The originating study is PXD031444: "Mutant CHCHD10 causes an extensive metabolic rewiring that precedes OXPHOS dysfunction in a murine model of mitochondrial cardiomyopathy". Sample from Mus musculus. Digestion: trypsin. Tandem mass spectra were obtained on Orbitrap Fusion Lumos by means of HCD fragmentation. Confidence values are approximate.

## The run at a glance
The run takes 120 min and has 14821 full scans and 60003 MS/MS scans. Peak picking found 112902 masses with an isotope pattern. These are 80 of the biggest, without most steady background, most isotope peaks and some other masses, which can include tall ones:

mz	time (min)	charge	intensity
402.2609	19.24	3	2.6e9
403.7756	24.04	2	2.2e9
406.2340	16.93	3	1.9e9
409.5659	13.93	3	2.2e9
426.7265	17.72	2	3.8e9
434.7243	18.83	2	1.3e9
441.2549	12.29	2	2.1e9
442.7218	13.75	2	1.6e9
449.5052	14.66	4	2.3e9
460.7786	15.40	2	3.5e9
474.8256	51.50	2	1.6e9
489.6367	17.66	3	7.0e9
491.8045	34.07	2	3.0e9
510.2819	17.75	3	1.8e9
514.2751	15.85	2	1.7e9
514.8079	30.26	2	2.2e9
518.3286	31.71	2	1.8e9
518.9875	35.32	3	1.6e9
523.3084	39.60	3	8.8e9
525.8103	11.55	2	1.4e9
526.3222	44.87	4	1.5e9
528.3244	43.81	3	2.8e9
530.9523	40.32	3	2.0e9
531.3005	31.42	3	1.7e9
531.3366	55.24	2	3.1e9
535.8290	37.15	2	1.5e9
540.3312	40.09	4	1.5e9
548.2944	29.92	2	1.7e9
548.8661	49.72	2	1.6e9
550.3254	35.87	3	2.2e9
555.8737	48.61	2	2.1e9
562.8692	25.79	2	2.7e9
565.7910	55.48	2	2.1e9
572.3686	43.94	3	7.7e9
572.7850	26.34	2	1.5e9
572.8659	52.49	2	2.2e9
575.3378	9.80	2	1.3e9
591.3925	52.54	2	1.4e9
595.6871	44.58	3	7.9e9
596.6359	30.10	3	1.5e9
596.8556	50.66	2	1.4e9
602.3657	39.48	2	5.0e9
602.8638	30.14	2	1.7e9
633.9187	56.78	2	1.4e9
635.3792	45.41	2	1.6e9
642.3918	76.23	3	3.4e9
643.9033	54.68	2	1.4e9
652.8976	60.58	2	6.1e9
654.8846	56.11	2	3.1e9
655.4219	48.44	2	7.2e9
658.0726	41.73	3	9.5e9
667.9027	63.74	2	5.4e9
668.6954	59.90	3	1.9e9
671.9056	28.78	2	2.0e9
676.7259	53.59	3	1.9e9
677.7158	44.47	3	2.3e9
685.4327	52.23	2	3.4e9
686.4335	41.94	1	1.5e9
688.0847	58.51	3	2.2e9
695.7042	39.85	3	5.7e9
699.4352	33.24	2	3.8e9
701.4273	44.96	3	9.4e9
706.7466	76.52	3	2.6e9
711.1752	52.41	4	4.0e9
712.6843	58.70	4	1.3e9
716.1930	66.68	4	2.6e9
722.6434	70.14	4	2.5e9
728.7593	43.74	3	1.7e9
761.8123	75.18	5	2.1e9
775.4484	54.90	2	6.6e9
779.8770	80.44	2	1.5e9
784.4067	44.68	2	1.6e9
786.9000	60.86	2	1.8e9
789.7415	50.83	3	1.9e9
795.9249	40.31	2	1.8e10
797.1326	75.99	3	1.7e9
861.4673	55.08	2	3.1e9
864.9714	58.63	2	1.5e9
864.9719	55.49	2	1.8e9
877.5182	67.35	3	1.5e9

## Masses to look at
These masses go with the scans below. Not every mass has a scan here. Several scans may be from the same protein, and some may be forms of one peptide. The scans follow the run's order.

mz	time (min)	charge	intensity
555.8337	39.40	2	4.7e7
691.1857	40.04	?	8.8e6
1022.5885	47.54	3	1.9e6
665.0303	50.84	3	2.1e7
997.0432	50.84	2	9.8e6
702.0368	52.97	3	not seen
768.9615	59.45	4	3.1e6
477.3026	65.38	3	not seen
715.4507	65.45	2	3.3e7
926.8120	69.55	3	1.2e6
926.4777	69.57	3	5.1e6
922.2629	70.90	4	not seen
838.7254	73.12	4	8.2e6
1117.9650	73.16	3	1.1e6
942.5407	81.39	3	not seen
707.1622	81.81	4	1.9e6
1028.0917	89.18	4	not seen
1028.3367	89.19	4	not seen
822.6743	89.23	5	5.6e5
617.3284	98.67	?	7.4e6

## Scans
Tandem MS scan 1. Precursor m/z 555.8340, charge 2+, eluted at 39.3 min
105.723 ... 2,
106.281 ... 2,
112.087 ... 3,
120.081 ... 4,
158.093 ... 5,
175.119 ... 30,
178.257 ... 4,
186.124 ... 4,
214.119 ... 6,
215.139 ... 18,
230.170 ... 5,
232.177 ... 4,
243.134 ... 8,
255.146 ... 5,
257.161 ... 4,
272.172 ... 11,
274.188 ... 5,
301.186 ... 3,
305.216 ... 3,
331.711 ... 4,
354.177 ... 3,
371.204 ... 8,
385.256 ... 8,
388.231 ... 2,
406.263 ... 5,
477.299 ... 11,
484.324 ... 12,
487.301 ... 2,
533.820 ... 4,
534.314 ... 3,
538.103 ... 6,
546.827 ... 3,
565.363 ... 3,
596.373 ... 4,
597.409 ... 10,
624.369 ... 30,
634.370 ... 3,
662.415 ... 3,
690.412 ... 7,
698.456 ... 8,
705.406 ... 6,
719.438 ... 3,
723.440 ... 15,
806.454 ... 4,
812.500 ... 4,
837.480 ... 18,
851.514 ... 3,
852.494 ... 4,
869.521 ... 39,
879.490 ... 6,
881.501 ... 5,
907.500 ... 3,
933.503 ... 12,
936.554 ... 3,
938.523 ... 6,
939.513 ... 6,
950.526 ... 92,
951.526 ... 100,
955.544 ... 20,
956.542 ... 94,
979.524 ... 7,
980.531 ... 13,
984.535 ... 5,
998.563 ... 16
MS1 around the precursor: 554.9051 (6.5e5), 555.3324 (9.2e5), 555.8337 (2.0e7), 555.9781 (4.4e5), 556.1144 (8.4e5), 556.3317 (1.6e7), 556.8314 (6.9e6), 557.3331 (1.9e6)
Proposed peptides:
- [TMTpro]-TAFVNVR (prob. 99%)
Protein: Titin (Ttn, A2ASS6)
Assigned peaks: 175.119: y1+; 274.188: y2+; 388.231: y3+; 487.301: y4+; 634.370: y5+; 705.406: y6+; 406.263: b1+; 477.299: b2+; 624.369: b3+; 723.440: b4+; 837.480: b5+; 936.554: b6+; 158.093: y1-NH3+; 257.161: y2-NH3+; 371.204: y3-NH3+; 596.373: a3+; 546.827: parent-H2O++; 112.087: imm R-NH3; 120.081: imm F; 305.216: cleaved tag

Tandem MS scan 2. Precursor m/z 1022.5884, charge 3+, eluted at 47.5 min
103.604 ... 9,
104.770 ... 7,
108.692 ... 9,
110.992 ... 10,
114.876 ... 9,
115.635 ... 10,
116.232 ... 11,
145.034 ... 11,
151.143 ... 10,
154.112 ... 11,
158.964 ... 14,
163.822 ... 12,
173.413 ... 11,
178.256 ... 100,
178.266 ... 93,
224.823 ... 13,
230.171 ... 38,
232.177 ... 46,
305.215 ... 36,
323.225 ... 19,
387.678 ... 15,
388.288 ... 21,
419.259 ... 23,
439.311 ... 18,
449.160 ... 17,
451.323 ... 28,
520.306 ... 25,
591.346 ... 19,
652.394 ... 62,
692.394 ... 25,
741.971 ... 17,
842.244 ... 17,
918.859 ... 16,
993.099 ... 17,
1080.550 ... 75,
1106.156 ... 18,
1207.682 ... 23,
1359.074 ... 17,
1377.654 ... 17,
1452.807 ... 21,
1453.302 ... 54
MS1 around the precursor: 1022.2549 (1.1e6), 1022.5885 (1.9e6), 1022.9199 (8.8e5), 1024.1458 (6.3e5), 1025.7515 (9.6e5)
Proposed peptides:
- [TMTpro]-NTATIK[TMTpro]WEK[TMTpro]PESDGGSK[TMTpro] as its M+1 isotope (prob. 99%)
Protein: Titin (Ttn, A2ASS6)
Assigned peaks: 451.323: y1+; 652.394: y4+; 1080.550: y8+; 419.259: b1+; 520.306: b2+; 591.346: b3+; 692.394: b4+; 993.099: b9++; 1106.156: b11++; 305.215: cleaved tag

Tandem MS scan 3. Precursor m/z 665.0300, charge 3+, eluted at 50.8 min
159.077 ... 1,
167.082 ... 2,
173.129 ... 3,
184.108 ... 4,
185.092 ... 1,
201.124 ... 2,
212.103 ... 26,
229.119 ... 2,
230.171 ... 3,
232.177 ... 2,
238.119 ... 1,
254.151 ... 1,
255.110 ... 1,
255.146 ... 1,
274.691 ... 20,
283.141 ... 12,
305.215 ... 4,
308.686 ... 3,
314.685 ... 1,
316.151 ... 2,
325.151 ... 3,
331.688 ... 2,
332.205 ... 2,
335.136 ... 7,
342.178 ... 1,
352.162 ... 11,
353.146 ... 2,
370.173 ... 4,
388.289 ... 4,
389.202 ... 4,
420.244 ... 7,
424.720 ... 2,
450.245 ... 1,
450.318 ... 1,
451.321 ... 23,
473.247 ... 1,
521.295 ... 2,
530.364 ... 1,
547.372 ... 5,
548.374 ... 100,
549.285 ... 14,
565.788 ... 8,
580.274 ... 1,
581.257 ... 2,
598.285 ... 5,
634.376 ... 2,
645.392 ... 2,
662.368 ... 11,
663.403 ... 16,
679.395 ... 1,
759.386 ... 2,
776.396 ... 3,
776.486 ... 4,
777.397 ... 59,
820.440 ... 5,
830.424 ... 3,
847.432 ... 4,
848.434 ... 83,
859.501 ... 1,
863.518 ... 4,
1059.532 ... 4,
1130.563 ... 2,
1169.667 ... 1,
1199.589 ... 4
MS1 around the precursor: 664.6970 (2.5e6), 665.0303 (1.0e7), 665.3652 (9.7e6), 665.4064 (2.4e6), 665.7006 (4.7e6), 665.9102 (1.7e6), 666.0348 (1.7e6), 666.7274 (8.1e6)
Proposed peptides:
- [TMTpro]-DEIDAPNASLDPK[TMTpro] (prob. 99%)
Protein: Titin (Ttn, A2ASS6)
Assigned peaks: 451.321: y1+; 548.374: y2+; 274.691: y2++; 663.403: y3+; 332.205: y3++; 776.486: y4+; 863.518: y5+; 420.244: b1+; 549.285: b2+; 662.368: b3+; 777.397: b4+; 848.434: b5+; 1059.532: b7+; 1130.563: b8+; 530.364: y2-H2O+; 645.392: y3-H2O+; 759.386: b4-H2O+; 830.424: b5-H2O+; 1199.589: b9-H2O+; 521.295: a2+; 634.376: a3+; 820.440: a5+; 159.077: internal-AS; 173.129: internal-SL-CO; 184.108: internal-PN-CO; 201.124: internal-SL; 212.103: internal-PN; 229.119: internal-ID; 283.141: internal-APN; 316.151: internal-SLD; 370.173: internal-PNAS; 598.285: internal-PNASLD; 305.215: cleaved tag

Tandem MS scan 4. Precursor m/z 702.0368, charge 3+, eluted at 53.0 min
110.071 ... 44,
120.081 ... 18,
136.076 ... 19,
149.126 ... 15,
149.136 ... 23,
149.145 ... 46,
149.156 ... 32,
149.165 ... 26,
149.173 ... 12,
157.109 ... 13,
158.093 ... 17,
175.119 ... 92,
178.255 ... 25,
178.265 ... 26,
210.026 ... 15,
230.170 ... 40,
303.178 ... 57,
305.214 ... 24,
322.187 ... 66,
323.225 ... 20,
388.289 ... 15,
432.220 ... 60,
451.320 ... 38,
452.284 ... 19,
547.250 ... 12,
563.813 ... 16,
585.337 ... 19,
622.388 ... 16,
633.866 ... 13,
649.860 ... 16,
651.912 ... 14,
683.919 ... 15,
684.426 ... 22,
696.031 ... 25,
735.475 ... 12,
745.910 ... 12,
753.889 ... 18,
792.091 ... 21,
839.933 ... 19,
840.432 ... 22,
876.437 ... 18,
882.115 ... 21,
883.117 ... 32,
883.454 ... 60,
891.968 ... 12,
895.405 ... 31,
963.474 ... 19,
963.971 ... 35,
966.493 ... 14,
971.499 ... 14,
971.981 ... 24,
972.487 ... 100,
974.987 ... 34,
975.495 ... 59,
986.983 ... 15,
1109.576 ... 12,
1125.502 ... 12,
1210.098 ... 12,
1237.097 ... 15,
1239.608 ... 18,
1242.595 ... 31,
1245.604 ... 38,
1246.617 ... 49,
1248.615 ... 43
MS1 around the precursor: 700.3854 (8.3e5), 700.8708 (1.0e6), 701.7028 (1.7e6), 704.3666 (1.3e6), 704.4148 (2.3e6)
Proposed peptides:
- [TMTpro]-FRVTGLTEGHSYEFR as its M+1 isotope (prob. 55%)
Protein: Titin (Ttn, A2ASS6), if the peptide is right
Assigned peaks: 175.119: y1+; 322.187: y2+; 895.405: y7+; 1125.502: y9+; 452.284: b1+; 157.109: y1-H2O+; 158.093: y1-NH3+; 696.031: parent-NH3+++; 110.071: imm H; 120.081: imm F; 136.076: imm Y; 305.214: cleaved tag

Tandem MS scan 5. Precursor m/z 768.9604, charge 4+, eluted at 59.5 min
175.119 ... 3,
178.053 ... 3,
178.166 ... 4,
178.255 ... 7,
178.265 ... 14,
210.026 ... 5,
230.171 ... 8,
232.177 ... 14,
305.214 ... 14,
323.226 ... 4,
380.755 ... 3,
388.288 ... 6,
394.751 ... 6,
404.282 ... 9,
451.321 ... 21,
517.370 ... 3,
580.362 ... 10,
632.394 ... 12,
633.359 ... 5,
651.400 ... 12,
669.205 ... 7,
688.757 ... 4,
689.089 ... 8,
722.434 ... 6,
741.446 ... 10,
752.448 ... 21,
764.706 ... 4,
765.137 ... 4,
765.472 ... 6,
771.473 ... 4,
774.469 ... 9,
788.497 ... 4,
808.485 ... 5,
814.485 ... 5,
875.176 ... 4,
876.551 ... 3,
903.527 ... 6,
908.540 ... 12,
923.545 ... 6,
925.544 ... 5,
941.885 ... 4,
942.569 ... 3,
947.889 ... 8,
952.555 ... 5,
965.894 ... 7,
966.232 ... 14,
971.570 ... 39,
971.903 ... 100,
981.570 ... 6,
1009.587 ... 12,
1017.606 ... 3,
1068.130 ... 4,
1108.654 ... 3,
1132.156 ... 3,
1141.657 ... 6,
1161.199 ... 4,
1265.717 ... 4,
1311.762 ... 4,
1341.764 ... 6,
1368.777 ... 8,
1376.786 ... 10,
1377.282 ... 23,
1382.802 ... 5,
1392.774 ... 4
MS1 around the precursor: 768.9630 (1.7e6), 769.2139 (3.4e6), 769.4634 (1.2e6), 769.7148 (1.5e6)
Proposed peptides:
- [TMTpro]-VLDRPGPPEGPLK[TMTpro]VTGVTAEK[TMTpro] (prob. 99%)
Protein: Titin (Ttn, A2ASS6)
Assigned peaks: 451.321: y1+; 580.362: y2+; 651.400: y3+; 752.448: y4+; 908.540: y6+; 1009.587: y7+; 1108.654: y8+; 1017.606: y14++; 814.485: y18+++; 404.282: b1+; 517.370: b2+; 632.394: b3+; 788.497: b4+; 394.751: b4++; 942.569: b6+; 1265.717: b9+; 633.359: b9++; 688.757: b14+++; 722.434: b15+++; 741.446: b16+++; 1161.199: b17++; 774.469: b17+++; 1311.762: b20++; 771.473: b4-NH3+; 925.544: b6-NH3+; 764.706: parent-NH3++++; 305.214: cleaved tag; 689.089: b14+++ M+1

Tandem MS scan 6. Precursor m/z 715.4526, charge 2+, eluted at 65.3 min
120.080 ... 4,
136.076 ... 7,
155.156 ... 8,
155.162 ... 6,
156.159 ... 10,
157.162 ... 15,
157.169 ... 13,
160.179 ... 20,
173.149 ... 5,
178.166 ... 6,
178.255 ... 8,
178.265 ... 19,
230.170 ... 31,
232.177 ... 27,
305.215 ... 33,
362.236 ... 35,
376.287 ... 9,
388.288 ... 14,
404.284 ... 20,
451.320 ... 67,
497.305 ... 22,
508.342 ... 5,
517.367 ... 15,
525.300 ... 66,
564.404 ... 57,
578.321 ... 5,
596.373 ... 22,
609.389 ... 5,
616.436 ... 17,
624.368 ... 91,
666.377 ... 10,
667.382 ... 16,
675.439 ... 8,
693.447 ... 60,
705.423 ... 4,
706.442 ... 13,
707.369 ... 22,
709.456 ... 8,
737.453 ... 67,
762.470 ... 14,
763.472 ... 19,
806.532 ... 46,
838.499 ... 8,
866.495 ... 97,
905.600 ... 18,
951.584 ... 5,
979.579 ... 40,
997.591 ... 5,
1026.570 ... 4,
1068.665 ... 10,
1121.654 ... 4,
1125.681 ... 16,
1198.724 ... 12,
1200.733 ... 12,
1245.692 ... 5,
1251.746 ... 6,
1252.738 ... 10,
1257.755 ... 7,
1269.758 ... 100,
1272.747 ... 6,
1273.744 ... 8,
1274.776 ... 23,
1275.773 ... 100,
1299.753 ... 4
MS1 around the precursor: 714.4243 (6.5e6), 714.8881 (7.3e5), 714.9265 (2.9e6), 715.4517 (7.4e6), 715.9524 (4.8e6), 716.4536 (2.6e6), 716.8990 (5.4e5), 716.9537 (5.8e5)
Proposed peptides:
- [TMTpro]-GYVIELK[TMTpro] (prob. 99%)
Protein: Titin (Ttn, A2ASS6)
Assigned peaks: 451.320: y1+; 564.404: y2+; 693.447: y3+; 806.532: y4+; 905.600: y5+; 1068.665: y6+; 362.236: b1+; 525.300: b2+; 624.368: b3+; 737.453: b4+; 866.495: b5+; 979.579: b6+; 675.439: y3-H2O+; 497.305: a2+; 596.373: a3+; 709.456: a4+; 838.499: a5+; 951.584: a6+; 706.442: parent-H2O++; 136.076: imm Y; 305.215: cleaved tag

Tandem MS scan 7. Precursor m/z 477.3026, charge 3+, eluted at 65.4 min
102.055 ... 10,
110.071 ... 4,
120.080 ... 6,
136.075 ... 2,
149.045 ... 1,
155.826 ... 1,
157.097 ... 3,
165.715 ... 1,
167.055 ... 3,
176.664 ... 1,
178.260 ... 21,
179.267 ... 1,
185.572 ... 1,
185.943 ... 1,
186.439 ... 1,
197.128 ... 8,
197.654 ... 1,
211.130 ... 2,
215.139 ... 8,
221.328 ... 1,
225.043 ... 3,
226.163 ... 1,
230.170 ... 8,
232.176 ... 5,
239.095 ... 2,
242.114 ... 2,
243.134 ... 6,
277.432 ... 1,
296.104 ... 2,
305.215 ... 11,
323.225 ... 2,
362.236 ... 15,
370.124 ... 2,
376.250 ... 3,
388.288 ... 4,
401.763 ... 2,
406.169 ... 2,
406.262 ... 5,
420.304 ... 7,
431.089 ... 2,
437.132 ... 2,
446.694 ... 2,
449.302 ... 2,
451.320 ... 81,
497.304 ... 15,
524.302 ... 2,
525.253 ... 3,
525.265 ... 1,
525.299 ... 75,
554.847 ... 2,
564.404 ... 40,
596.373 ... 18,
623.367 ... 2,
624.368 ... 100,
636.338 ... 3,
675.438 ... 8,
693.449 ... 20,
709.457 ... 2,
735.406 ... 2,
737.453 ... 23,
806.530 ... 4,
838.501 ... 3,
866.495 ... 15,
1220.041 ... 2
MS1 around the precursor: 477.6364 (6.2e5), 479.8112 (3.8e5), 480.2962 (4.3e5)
Same neutral mass as scan 6, in a different charge state and at about the same time. The peaks in common include that scan's b2+, b3+, b4+, b5+, y1+, y2+, y3+ and y4+.
Proposed peptides:
- [TMTpro]-GYVIELK[TMTpro] (prob. 98%)
Protein: Titin (Ttn, A2ASS6)
Assigned peaks: 451.320: y1+; 226.163: y1++; 564.404: y2+; 693.449: y3+; 806.530: y4+; 362.236: b1+; 525.299: b2+; 624.368: b3+; 737.453: b4+; 866.495: b5+; 675.438: y3-H2O+; 497.304: a2+; 596.373: a3+; 709.457: a4+; 838.501: a5+; 215.139: internal-IE-CO; 243.134: internal-IE; 102.055: imm E; 136.075: imm Y; 305.215: cleaved tag

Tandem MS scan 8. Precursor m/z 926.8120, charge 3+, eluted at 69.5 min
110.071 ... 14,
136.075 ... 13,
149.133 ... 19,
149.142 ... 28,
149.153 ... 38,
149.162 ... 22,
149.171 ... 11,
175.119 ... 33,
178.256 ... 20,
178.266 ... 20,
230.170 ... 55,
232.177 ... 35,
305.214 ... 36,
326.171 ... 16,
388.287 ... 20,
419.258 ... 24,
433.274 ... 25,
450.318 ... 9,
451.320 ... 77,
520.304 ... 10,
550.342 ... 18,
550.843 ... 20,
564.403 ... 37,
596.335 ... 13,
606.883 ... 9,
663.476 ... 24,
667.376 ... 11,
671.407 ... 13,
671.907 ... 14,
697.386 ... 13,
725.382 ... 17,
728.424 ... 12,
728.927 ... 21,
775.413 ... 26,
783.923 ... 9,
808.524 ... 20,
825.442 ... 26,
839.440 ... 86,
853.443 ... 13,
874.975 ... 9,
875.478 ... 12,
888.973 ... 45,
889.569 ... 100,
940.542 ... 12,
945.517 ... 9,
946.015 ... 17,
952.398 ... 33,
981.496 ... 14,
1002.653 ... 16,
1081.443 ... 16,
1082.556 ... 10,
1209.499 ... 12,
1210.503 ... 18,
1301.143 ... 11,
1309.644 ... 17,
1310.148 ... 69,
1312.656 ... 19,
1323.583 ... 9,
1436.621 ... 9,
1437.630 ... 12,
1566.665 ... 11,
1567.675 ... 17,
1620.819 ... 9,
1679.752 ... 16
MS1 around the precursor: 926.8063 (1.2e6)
Proposed peptides:
- [TMTpro]-NTFK[TMTpro]IENLQ[Deamidated]EGC[Carbamidomethyl]SYYFR (prob. 60%)
- [TMTpro]-NTFK[TMTpro]IEN[Deamidated]LQEGC[Carbamidomethyl]SYYFR (prob. 20%)
- [TMTpro]-NTFK[TMTpro]IENLQEGC[Carbamidomethyl]SYYFR as its M+1 isotope (prob. 10%)
Protein: Titin (Ttn, A2ASS6)
Assigned peaks (best match): 175.119: y1+; 952.398: y7+; 1081.443: y8+; 1210.503: y9+; 1323.583: y10+; 1437.630: y11+; 1566.665: y12+; 1679.752: y13+; 419.258: b1+; 520.304: b2+; 667.376: b3+; 550.342: b4++; 606.883: b5++; 671.407: b6++; 728.424: b7++; 136.075: imm Y; 305.214: cleaved tag; 550.843: b4++ M+1; 671.907: b6++ M+1; 728.927: b7++ M+1; 1567.675: y12+ M+1

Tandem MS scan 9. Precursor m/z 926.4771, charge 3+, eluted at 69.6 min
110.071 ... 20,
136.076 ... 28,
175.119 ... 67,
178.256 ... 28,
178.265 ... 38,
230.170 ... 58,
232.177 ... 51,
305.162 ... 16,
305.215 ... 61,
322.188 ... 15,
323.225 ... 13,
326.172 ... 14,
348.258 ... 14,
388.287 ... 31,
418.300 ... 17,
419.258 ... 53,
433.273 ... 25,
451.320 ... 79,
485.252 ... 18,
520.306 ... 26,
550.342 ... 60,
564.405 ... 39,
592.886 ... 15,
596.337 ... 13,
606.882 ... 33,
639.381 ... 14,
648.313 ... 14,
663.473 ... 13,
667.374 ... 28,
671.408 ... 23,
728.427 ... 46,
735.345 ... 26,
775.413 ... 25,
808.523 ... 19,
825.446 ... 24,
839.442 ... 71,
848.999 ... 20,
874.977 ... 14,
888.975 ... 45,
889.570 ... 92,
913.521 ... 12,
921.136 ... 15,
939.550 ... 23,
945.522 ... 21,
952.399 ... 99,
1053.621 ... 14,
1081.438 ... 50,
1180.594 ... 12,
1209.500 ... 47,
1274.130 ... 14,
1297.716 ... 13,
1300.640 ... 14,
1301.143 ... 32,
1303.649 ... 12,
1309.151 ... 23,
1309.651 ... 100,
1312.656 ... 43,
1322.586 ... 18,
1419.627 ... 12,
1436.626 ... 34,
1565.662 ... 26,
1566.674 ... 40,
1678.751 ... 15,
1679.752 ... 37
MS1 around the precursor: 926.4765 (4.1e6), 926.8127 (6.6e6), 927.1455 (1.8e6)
Proposed peptides:
- [TMTpro]-NTFK[TMTpro]IENLQEGC[Carbamidomethyl]SYYFR (prob. 99%)
Protein: Titin (Ttn, A2ASS6)
Assigned peaks: 175.119: y1+; 322.188: y2+; 485.252: y3+; 648.313: y4+; 735.345: y5+; 952.399: y7+; 1081.438: y8+; 1209.500: y9+; 1322.586: y10+; 1436.626: y11+; 1565.662: y12+; 1678.751: y13+; 419.258: b1+; 520.306: b2+; 667.374: b3+; 550.342: b4++; 606.882: b5++; 671.408: b6++; 728.427: b7++; 848.999: b9++; 913.521: b10++; 305.162: y2-NH3+; 639.381: a3+; 136.076: imm Y; 305.215: cleaved tag; 1566.674: y12+ M+1

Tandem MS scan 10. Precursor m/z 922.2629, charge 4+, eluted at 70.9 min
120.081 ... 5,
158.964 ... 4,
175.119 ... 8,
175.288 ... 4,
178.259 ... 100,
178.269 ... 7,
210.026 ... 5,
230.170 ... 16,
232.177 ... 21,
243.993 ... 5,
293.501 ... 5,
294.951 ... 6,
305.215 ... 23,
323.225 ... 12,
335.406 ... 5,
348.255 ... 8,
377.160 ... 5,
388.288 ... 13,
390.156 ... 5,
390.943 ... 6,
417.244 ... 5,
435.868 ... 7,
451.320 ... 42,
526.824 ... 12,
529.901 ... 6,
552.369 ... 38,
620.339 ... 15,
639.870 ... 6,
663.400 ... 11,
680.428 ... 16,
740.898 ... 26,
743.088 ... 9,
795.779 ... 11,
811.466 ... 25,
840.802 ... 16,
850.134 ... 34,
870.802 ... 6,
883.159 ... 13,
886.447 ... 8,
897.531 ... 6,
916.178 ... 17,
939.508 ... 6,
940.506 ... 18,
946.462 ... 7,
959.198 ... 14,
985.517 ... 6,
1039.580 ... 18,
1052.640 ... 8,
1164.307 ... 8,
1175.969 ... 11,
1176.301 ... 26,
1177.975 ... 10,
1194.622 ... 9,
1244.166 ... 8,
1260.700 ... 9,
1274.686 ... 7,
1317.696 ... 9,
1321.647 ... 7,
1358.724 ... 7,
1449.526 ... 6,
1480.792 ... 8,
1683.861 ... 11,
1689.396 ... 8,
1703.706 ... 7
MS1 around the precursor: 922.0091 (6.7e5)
Proposed peptides:
- [TMTpro]-WEK[TMTpro]PESDGGSK[TMTpro]ITGYVVEMQTK[TMTpro] (prob. 99%)
Protein: Titin (Ttn, A2ASS6)
Assigned peaks: 451.320: y1+; 552.369: y2+; 680.428: y3+; 811.466: y4+; 940.506: y5+; 1039.580: y6+; 1358.724: y9+; 1317.696: y19++; 620.339: b2+; 1052.640: b3+; 526.824: b3++; 639.870: b5++; 1480.792: b7+; 740.898: b7++; 743.088: b12+++; 795.779: b14+++; 1274.686: b15++; 850.134: b15+++; 883.159: b16+++; 916.178: b17+++; 959.198: b18+++; 663.400: y3-NH3+; 305.215: cleaved tag

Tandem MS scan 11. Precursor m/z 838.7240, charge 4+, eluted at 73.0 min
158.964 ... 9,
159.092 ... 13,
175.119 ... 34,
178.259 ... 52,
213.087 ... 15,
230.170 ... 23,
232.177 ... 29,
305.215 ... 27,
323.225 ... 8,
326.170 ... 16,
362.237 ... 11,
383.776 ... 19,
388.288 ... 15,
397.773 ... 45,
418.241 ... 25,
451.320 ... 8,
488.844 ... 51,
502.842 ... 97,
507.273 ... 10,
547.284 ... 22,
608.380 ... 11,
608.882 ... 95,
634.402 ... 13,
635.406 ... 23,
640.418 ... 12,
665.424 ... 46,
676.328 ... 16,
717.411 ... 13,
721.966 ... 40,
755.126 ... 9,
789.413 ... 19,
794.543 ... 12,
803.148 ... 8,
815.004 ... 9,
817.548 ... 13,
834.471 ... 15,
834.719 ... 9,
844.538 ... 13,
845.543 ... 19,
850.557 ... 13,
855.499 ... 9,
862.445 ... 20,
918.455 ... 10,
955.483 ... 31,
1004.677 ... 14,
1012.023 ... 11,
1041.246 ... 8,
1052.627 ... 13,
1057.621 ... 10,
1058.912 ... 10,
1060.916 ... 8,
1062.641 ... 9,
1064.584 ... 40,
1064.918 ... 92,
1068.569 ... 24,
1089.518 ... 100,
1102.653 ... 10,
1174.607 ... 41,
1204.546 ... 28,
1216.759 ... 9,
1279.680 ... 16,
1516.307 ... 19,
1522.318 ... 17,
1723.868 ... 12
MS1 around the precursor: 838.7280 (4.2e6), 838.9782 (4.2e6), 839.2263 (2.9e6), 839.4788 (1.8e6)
Proposed peptides:
- [TMTpro]-GK[TMTpro]PIPDIIWSK[TMTpro]DGNELEETAAR (prob. 99%)
Protein: Titin (Ttn, A2ASS6)
Assigned peaks: 175.119: y1+; 418.241: y4+; 547.284: y5+; 676.328: y6+; 789.413: y7+; 918.455: y8+; 1089.518: y10+; 1204.546: y11+; 1723.868: y13+; 862.445: y13++; 955.483: y14++; 1012.023: y15++; 1068.569: y16++; 1174.607: y18++; 1279.680: y20++; 362.237: b1+; 794.543: b2+; 397.773: b2++; 1004.677: b4+; 502.842: b4++; 1216.759: b6+; 608.882: b6++; 665.424: b7++; 721.966: b8++; 815.004: b9++; 755.126: b12+++; 834.471: parent-NH3++++; 213.087: internal-PD; 326.170: internal-IPD; 159.092: imm W; 305.215: cleaved tag; 834.719: parent-NH3++++ M+1

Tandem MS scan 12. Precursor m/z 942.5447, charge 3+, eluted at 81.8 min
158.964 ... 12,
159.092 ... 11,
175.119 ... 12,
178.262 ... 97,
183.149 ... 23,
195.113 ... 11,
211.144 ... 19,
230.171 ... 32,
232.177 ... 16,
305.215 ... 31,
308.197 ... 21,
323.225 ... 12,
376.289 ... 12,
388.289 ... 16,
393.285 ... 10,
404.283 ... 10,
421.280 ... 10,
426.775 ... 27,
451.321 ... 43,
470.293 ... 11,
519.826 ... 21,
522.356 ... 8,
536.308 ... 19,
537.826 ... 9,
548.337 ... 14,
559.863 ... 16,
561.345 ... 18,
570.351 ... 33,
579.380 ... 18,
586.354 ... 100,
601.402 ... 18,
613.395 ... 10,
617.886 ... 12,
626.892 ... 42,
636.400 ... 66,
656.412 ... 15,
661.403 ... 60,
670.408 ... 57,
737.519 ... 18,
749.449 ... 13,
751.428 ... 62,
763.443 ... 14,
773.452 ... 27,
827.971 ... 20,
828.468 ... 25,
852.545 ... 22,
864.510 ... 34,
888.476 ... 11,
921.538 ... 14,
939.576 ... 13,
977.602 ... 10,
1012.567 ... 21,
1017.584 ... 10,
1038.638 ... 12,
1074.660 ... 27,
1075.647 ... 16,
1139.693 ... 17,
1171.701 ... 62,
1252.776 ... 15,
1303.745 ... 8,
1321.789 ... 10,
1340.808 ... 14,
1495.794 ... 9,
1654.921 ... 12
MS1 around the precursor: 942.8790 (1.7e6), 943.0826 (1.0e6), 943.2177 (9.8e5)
Proposed peptides:
- [TMTpro]-K[TMTpro]DSVTLSWEPPLIDGGAK[TMTpro] (prob. 99%)
Protein: Titin (Ttn, A2ASS6)
Assigned peaks: 451.321: y1+; 522.356: y2+; 579.380: y3+; 636.400: y4+; 751.428: y5+; 864.510: y6+; 977.602: y7+; 1074.660: y8+; 537.826: y8++; 1171.701: y9+; 586.354: y9++; 737.519: b1+; 852.545: b2+; 426.775: b2++; 939.576: b3+; 470.293: b3++; 1038.638: b4+; 519.826: b4++; 1139.693: b5+; 570.351: b5++; 1252.776: b6+; 626.892: b6++; 670.408: b7++; 763.443: b8++; 1654.921: b9+; 827.971: b9++; 561.345: b5-H2O++; 617.886: b6-H2O++; 1321.789: b7-H2O+; 661.403: b7-H2O++; 183.149: internal-PL-CO; 195.113: internal-PP; 211.144: internal-PL; 308.197: internal-PPL; 421.280: internal-PPLI; 536.308: internal-PPLID; 159.092: imm W; 305.215: cleaved tag; 828.468: b9++ M+1

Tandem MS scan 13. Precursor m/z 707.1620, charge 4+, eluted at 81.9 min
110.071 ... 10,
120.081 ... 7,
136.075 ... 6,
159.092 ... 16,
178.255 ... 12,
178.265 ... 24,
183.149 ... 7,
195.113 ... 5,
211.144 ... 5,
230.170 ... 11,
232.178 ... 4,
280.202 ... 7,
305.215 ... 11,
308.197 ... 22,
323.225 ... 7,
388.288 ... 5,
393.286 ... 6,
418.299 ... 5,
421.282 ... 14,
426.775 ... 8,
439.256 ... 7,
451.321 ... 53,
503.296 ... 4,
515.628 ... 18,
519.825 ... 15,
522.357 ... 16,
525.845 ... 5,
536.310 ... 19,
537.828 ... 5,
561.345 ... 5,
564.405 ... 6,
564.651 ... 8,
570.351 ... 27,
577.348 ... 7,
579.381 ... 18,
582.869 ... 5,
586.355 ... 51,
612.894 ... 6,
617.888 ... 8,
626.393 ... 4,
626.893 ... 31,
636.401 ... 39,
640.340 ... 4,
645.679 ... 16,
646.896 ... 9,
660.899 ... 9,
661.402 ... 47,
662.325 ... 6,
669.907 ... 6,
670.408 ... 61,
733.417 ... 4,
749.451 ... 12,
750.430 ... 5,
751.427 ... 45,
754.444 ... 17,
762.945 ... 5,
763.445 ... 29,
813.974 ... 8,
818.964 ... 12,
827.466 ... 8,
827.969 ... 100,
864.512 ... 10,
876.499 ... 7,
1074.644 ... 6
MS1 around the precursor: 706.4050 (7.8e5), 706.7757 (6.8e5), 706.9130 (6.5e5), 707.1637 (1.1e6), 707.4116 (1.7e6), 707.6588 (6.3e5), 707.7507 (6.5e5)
The same neutral mass as scan 12, in a different charge state and at about the same time. Shared peaks include scan 12's y2+, y3+, y4+, y5+, y6+, y8+, y8++ and y9++.
Proposed peptides:
- [TMTpro]-K[TMTpro]DSVTLSWEPPLIDGGAK[TMTpro] (prob. 99%)
Protein: Titin (Ttn, A2ASS6)
Assigned peaks: 451.321: y1+; 522.357: y2+; 579.381: y3+; 636.401: y4+; 751.427: y5+; 864.512: y6+; 1074.644: y8+; 537.828: y8++; 586.355: y9++; 426.775: b2++; 519.825: b4++; 570.351: b5++; 626.893: b6++; 670.408: b7++; 763.445: b8++; 827.969: b9++; 876.499: b10++; 733.417: y5-H2O+; 577.348: y9-H2O++; 561.345: b5-H2O++; 617.888: b6-H2O++; 661.402: b7-H2O++; 754.444: b8-H2O++; 818.964: b9-H2O++; 183.149: internal-PL-CO; 195.113: internal-PP; 211.144: internal-PL; 308.197: internal-PPL; 421.282: internal-PPLI; 439.256: internal-PLID; 536.310: internal-PPLID; 159.092: imm W; 305.215: cleaved tag

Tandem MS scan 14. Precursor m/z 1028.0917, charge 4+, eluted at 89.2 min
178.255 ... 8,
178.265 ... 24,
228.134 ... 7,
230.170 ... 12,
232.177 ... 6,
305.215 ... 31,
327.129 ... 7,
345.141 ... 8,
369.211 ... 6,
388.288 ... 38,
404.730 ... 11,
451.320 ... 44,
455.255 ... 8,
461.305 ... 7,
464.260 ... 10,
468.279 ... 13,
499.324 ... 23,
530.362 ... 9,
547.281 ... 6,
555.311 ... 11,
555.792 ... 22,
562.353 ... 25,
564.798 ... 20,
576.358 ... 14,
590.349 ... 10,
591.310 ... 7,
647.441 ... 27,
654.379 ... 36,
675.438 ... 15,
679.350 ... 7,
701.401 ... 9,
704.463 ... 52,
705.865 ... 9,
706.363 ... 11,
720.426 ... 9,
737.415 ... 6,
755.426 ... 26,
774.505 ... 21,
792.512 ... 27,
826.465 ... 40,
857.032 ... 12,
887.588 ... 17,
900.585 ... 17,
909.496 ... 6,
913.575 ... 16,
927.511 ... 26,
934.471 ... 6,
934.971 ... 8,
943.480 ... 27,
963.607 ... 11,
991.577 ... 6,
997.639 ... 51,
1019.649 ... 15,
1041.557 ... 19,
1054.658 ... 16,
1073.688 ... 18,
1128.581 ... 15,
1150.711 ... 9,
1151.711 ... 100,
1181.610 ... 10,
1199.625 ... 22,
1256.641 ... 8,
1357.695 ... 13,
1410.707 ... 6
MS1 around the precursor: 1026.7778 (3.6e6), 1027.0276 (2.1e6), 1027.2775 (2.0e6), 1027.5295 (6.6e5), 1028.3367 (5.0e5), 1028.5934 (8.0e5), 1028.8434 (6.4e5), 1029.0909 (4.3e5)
Proposed peptides:
- [TMTpro]-YSVTATNSAGTATENLSVIVLEK[TMTpro]PGPPVGPVK[TMTpro] (prob. 99%)
Protein: Titin (Ttn, A2ASS6)
Assigned peaks: 451.320: y1+; 647.441: y3+; 704.463: y4+; 900.585: y6+; 997.639: y7+; 499.324: y7++; 1054.658: y8+; 1151.711: y9+; 576.358: y9++; 792.512: y10++; 857.032: y11++; 913.575: y12++; 1019.649: y14++; 468.279: b1+; 555.311: b2+; 654.379: b3+; 755.426: b4+; 826.465: b5+; 927.511: b6+; 1041.557: b7+; 1128.581: b8+; 1199.625: b9+; 1256.641: b10+; 1357.695: b11+; 737.415: b4-H2O+; 909.496: b6-H2O+; 1181.610: b9-H2O+; 228.134: internal-NL; 327.129: internal-TEN-H2O; 345.141: internal-TEN; 530.362: internal-K[TMTpro]P; 562.353: internal-EK[TMTpro]; 675.438: internal-LEK[TMTpro]; 774.505: internal-VLEK[TMTpro]; 305.215: cleaved tag

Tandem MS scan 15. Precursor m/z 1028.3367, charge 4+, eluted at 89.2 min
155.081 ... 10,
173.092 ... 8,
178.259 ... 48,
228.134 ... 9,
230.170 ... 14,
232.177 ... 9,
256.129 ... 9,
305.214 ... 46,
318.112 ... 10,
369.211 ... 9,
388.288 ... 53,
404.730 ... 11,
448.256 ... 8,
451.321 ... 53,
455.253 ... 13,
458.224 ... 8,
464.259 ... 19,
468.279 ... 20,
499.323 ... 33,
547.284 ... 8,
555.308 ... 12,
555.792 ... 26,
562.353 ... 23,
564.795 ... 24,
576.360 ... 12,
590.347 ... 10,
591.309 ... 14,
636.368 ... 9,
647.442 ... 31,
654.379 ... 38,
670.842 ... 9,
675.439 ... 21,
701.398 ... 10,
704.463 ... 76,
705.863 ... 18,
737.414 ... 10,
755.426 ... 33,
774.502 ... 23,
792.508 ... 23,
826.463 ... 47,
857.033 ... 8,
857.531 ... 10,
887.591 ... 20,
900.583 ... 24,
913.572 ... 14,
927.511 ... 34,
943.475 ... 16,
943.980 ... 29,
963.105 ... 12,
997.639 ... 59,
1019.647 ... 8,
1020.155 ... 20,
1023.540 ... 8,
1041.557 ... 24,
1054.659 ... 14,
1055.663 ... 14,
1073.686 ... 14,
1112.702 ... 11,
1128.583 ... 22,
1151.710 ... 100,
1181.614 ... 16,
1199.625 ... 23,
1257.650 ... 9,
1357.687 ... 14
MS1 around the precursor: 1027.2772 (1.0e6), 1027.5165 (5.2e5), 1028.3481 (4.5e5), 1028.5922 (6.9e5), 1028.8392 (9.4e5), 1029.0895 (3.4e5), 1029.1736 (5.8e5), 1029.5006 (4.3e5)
Proposed peptides:
- [TMTpro]-YSVTATNSAGTATEN[Deamidated]LSVIVLEK[TMTpro]PGPPVGPVK[TMTpro] (prob. 45%)
- [TMTpro]-YSVTATNSAGTATENLSVIVLEK[TMTpro]PGPPVGPVK[TMTpro] as its M+1 isotope (prob. 40%)
Protein: Titin (Ttn, A2ASS6)
Assigned peaks (best match): 451.321: y1+; 647.442: y3+; 704.463: y4+; 900.583: y6+; 997.639: y7+; 499.323: y7++; 1054.659: y8+; 1151.710: y9+; 576.360: y9++; 792.508: y10++; 857.033: y11++; 913.572: y12++; 963.105: y13++; 1019.647: y14++; 1112.702: y16++; 468.279: b1+; 555.308: b2+; 654.379: b3+; 755.426: b4+; 826.463: b5+; 927.511: b6+; 1041.557: b7+; 1128.583: b8+; 1199.625: b9+; 1357.687: b11+; 636.368: b3-H2O+; 737.414: b4-H2O+; 1023.540: b7-H2O+; 1181.614: b9-H2O+; 155.081: internal-PG; 173.092: internal-TA; 448.256: internal-PGPPV; 562.353: internal-EK[TMTpro]; 675.439: internal-LEK[TMTpro]; 774.502: internal-VLEK[TMTpro]; 305.214: cleaved tag; 857.531: y11++ M+1; 1055.663: y8+ M+1

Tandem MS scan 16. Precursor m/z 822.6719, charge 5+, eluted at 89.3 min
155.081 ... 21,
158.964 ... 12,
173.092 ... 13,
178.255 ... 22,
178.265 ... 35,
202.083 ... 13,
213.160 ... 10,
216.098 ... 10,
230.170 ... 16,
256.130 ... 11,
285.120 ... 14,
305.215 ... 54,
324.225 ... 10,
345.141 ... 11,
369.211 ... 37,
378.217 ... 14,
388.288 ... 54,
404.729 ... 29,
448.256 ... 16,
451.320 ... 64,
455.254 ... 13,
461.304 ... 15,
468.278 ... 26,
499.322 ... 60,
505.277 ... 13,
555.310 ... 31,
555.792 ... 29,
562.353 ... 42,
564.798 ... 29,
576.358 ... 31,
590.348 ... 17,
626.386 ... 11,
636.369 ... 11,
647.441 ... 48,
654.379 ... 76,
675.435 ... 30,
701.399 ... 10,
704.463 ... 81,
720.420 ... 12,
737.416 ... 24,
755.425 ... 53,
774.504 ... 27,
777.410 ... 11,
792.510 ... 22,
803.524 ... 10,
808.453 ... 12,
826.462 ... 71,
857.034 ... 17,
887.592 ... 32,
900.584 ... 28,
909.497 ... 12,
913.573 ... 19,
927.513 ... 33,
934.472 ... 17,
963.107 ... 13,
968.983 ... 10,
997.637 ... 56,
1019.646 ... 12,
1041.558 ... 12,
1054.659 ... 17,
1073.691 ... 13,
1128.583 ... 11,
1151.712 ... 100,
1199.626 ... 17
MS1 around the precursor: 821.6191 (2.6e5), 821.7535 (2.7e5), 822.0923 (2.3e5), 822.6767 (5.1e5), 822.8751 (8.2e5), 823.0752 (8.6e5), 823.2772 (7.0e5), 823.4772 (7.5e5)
Same neutral mass as scan 14, at another charge and at about the same time. Recurring here: that scan's y7++, y8+, y9+, y9++, y10++, y11++, y12++ and y14++.
Proposed peptides:
- [TMTpro]-YSVTATNSAGTATENLSVIVLEK[TMTpro]PGPPVGPVK[TMTpro] (prob. 99%)
Protein: Titin (Ttn, A2ASS6)
Assigned peaks: 451.320: y1+; 647.441: y3+; 324.225: y3++; 704.463: y4+; 803.524: y5+; 900.584: y6+; 997.637: y7+; 499.322: y7++; 1054.659: y8+; 1151.712: y9+; 576.358: y9++; 792.510: y10++; 857.034: y11++; 913.573: y12++; 963.107: y13++; 1019.646: y14++; 468.278: b1+; 555.310: b2+; 654.379: b3+; 755.425: b4+; 826.462: b5+; 927.513: b6+; 1041.558: b7+; 1128.583: b8+; 1199.626: b9+; 636.369: b3-H2O+; 737.416: b4-H2O+; 808.453: b5-H2O+; 909.497: b6-H2O+; 626.386: a3+; 155.081: internal-PG; 173.092: internal-TA; 202.083: internal-NS; 213.160: internal-VI; 216.098: internal-TN; 345.141: internal-TEN; 448.256: internal-PGPPV; 505.277: internal-PGPPVG; 562.353: internal-EK[TMTpro]; 675.435: internal-LEK[TMTpro]; 774.504: internal-VLEK[TMTpro]; 305.215: cleaved tag

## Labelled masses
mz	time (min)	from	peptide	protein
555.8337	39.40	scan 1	[TMTpro]-TAFVNVR	Ttn
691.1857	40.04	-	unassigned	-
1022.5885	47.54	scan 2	[TMTpro]-NTATIK[TMTpro]WEK[TMTpro]PESDGGSK[TMTpro] as its M+1 isotope	Ttn
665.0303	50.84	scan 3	[TMTpro]-DEIDAPNASLDPK[TMTpro]	Ttn
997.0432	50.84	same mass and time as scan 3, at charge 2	[TMTpro]-DEIDAPNASLDPK[TMTpro]	Ttn
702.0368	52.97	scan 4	[TMTpro]-FRVTGLTEGHSYEFR as its M+1 isotope (uncertain)	Ttn, if the peptide is right
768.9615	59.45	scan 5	[TMTpro]-VLDRPGPPEGPLK[TMTpro]VTGVTAEK[TMTpro]	Ttn
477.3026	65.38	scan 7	[TMTpro]-GYVIELK[TMTpro]	Ttn
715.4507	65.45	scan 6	[TMTpro]-GYVIELK[TMTpro]	Ttn
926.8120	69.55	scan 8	[TMTpro]-NTFK[TMTpro]IENLQ[Deamidated]EGC[Carbamidomethyl]SYYFR (modification uncertain)	Ttn
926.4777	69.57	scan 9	[TMTpro]-NTFK[TMTpro]IENLQEGC[Carbamidomethyl]SYYFR	Ttn
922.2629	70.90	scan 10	[TMTpro]-WEK[TMTpro]PESDGGSK[TMTpro]ITGYVVEMQTK[TMTpro]	Ttn
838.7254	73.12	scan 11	[TMTpro]-GK[TMTpro]PIPDIIWSK[TMTpro]DGNELEETAAR	Ttn
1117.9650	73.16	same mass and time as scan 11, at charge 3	[TMTpro]-GK[TMTpro]PIPDIIWSK[TMTpro]DGNELEETAAR	Ttn
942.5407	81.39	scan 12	[TMTpro]-K[TMTpro]DSVTLSWEPPLIDGGAK[TMTpro]	Ttn
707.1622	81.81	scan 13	[TMTpro]-K[TMTpro]DSVTLSWEPPLIDGGAK[TMTpro]	Ttn
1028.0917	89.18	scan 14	[TMTpro]-YSVTATNSAGTATENLSVIVLEK[TMTpro]PGPPVGPVK[TMTpro]	Ttn
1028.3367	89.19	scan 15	[TMTpro]-YSVTATNSAGTATEN[Deamidated]LSVIVLEK[TMTpro]PGPPVGPVK[TMTpro] (uncertain)	Ttn
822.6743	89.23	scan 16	[TMTpro]-YSVTATNSAGTATENLSVIVLEK[TMTpro]PGPPVGPVK[TMTpro]	Ttn
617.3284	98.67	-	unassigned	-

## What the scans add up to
- Scans 1, 2, 3, 5, 6, 7, 8, 9, 10, 11, 12, 13, 14, 15 and 16: 10 peptides of Titin (Ttn, A2ASS6). These scans cover residues 26171-26202, 26489-26501, 26522-26543, 26587-26607, 26825-26831, 26977-26983, 27001-27018, 27044-27060 and 27099-27126 of its 35213 residues. Scan 4 may belong here too.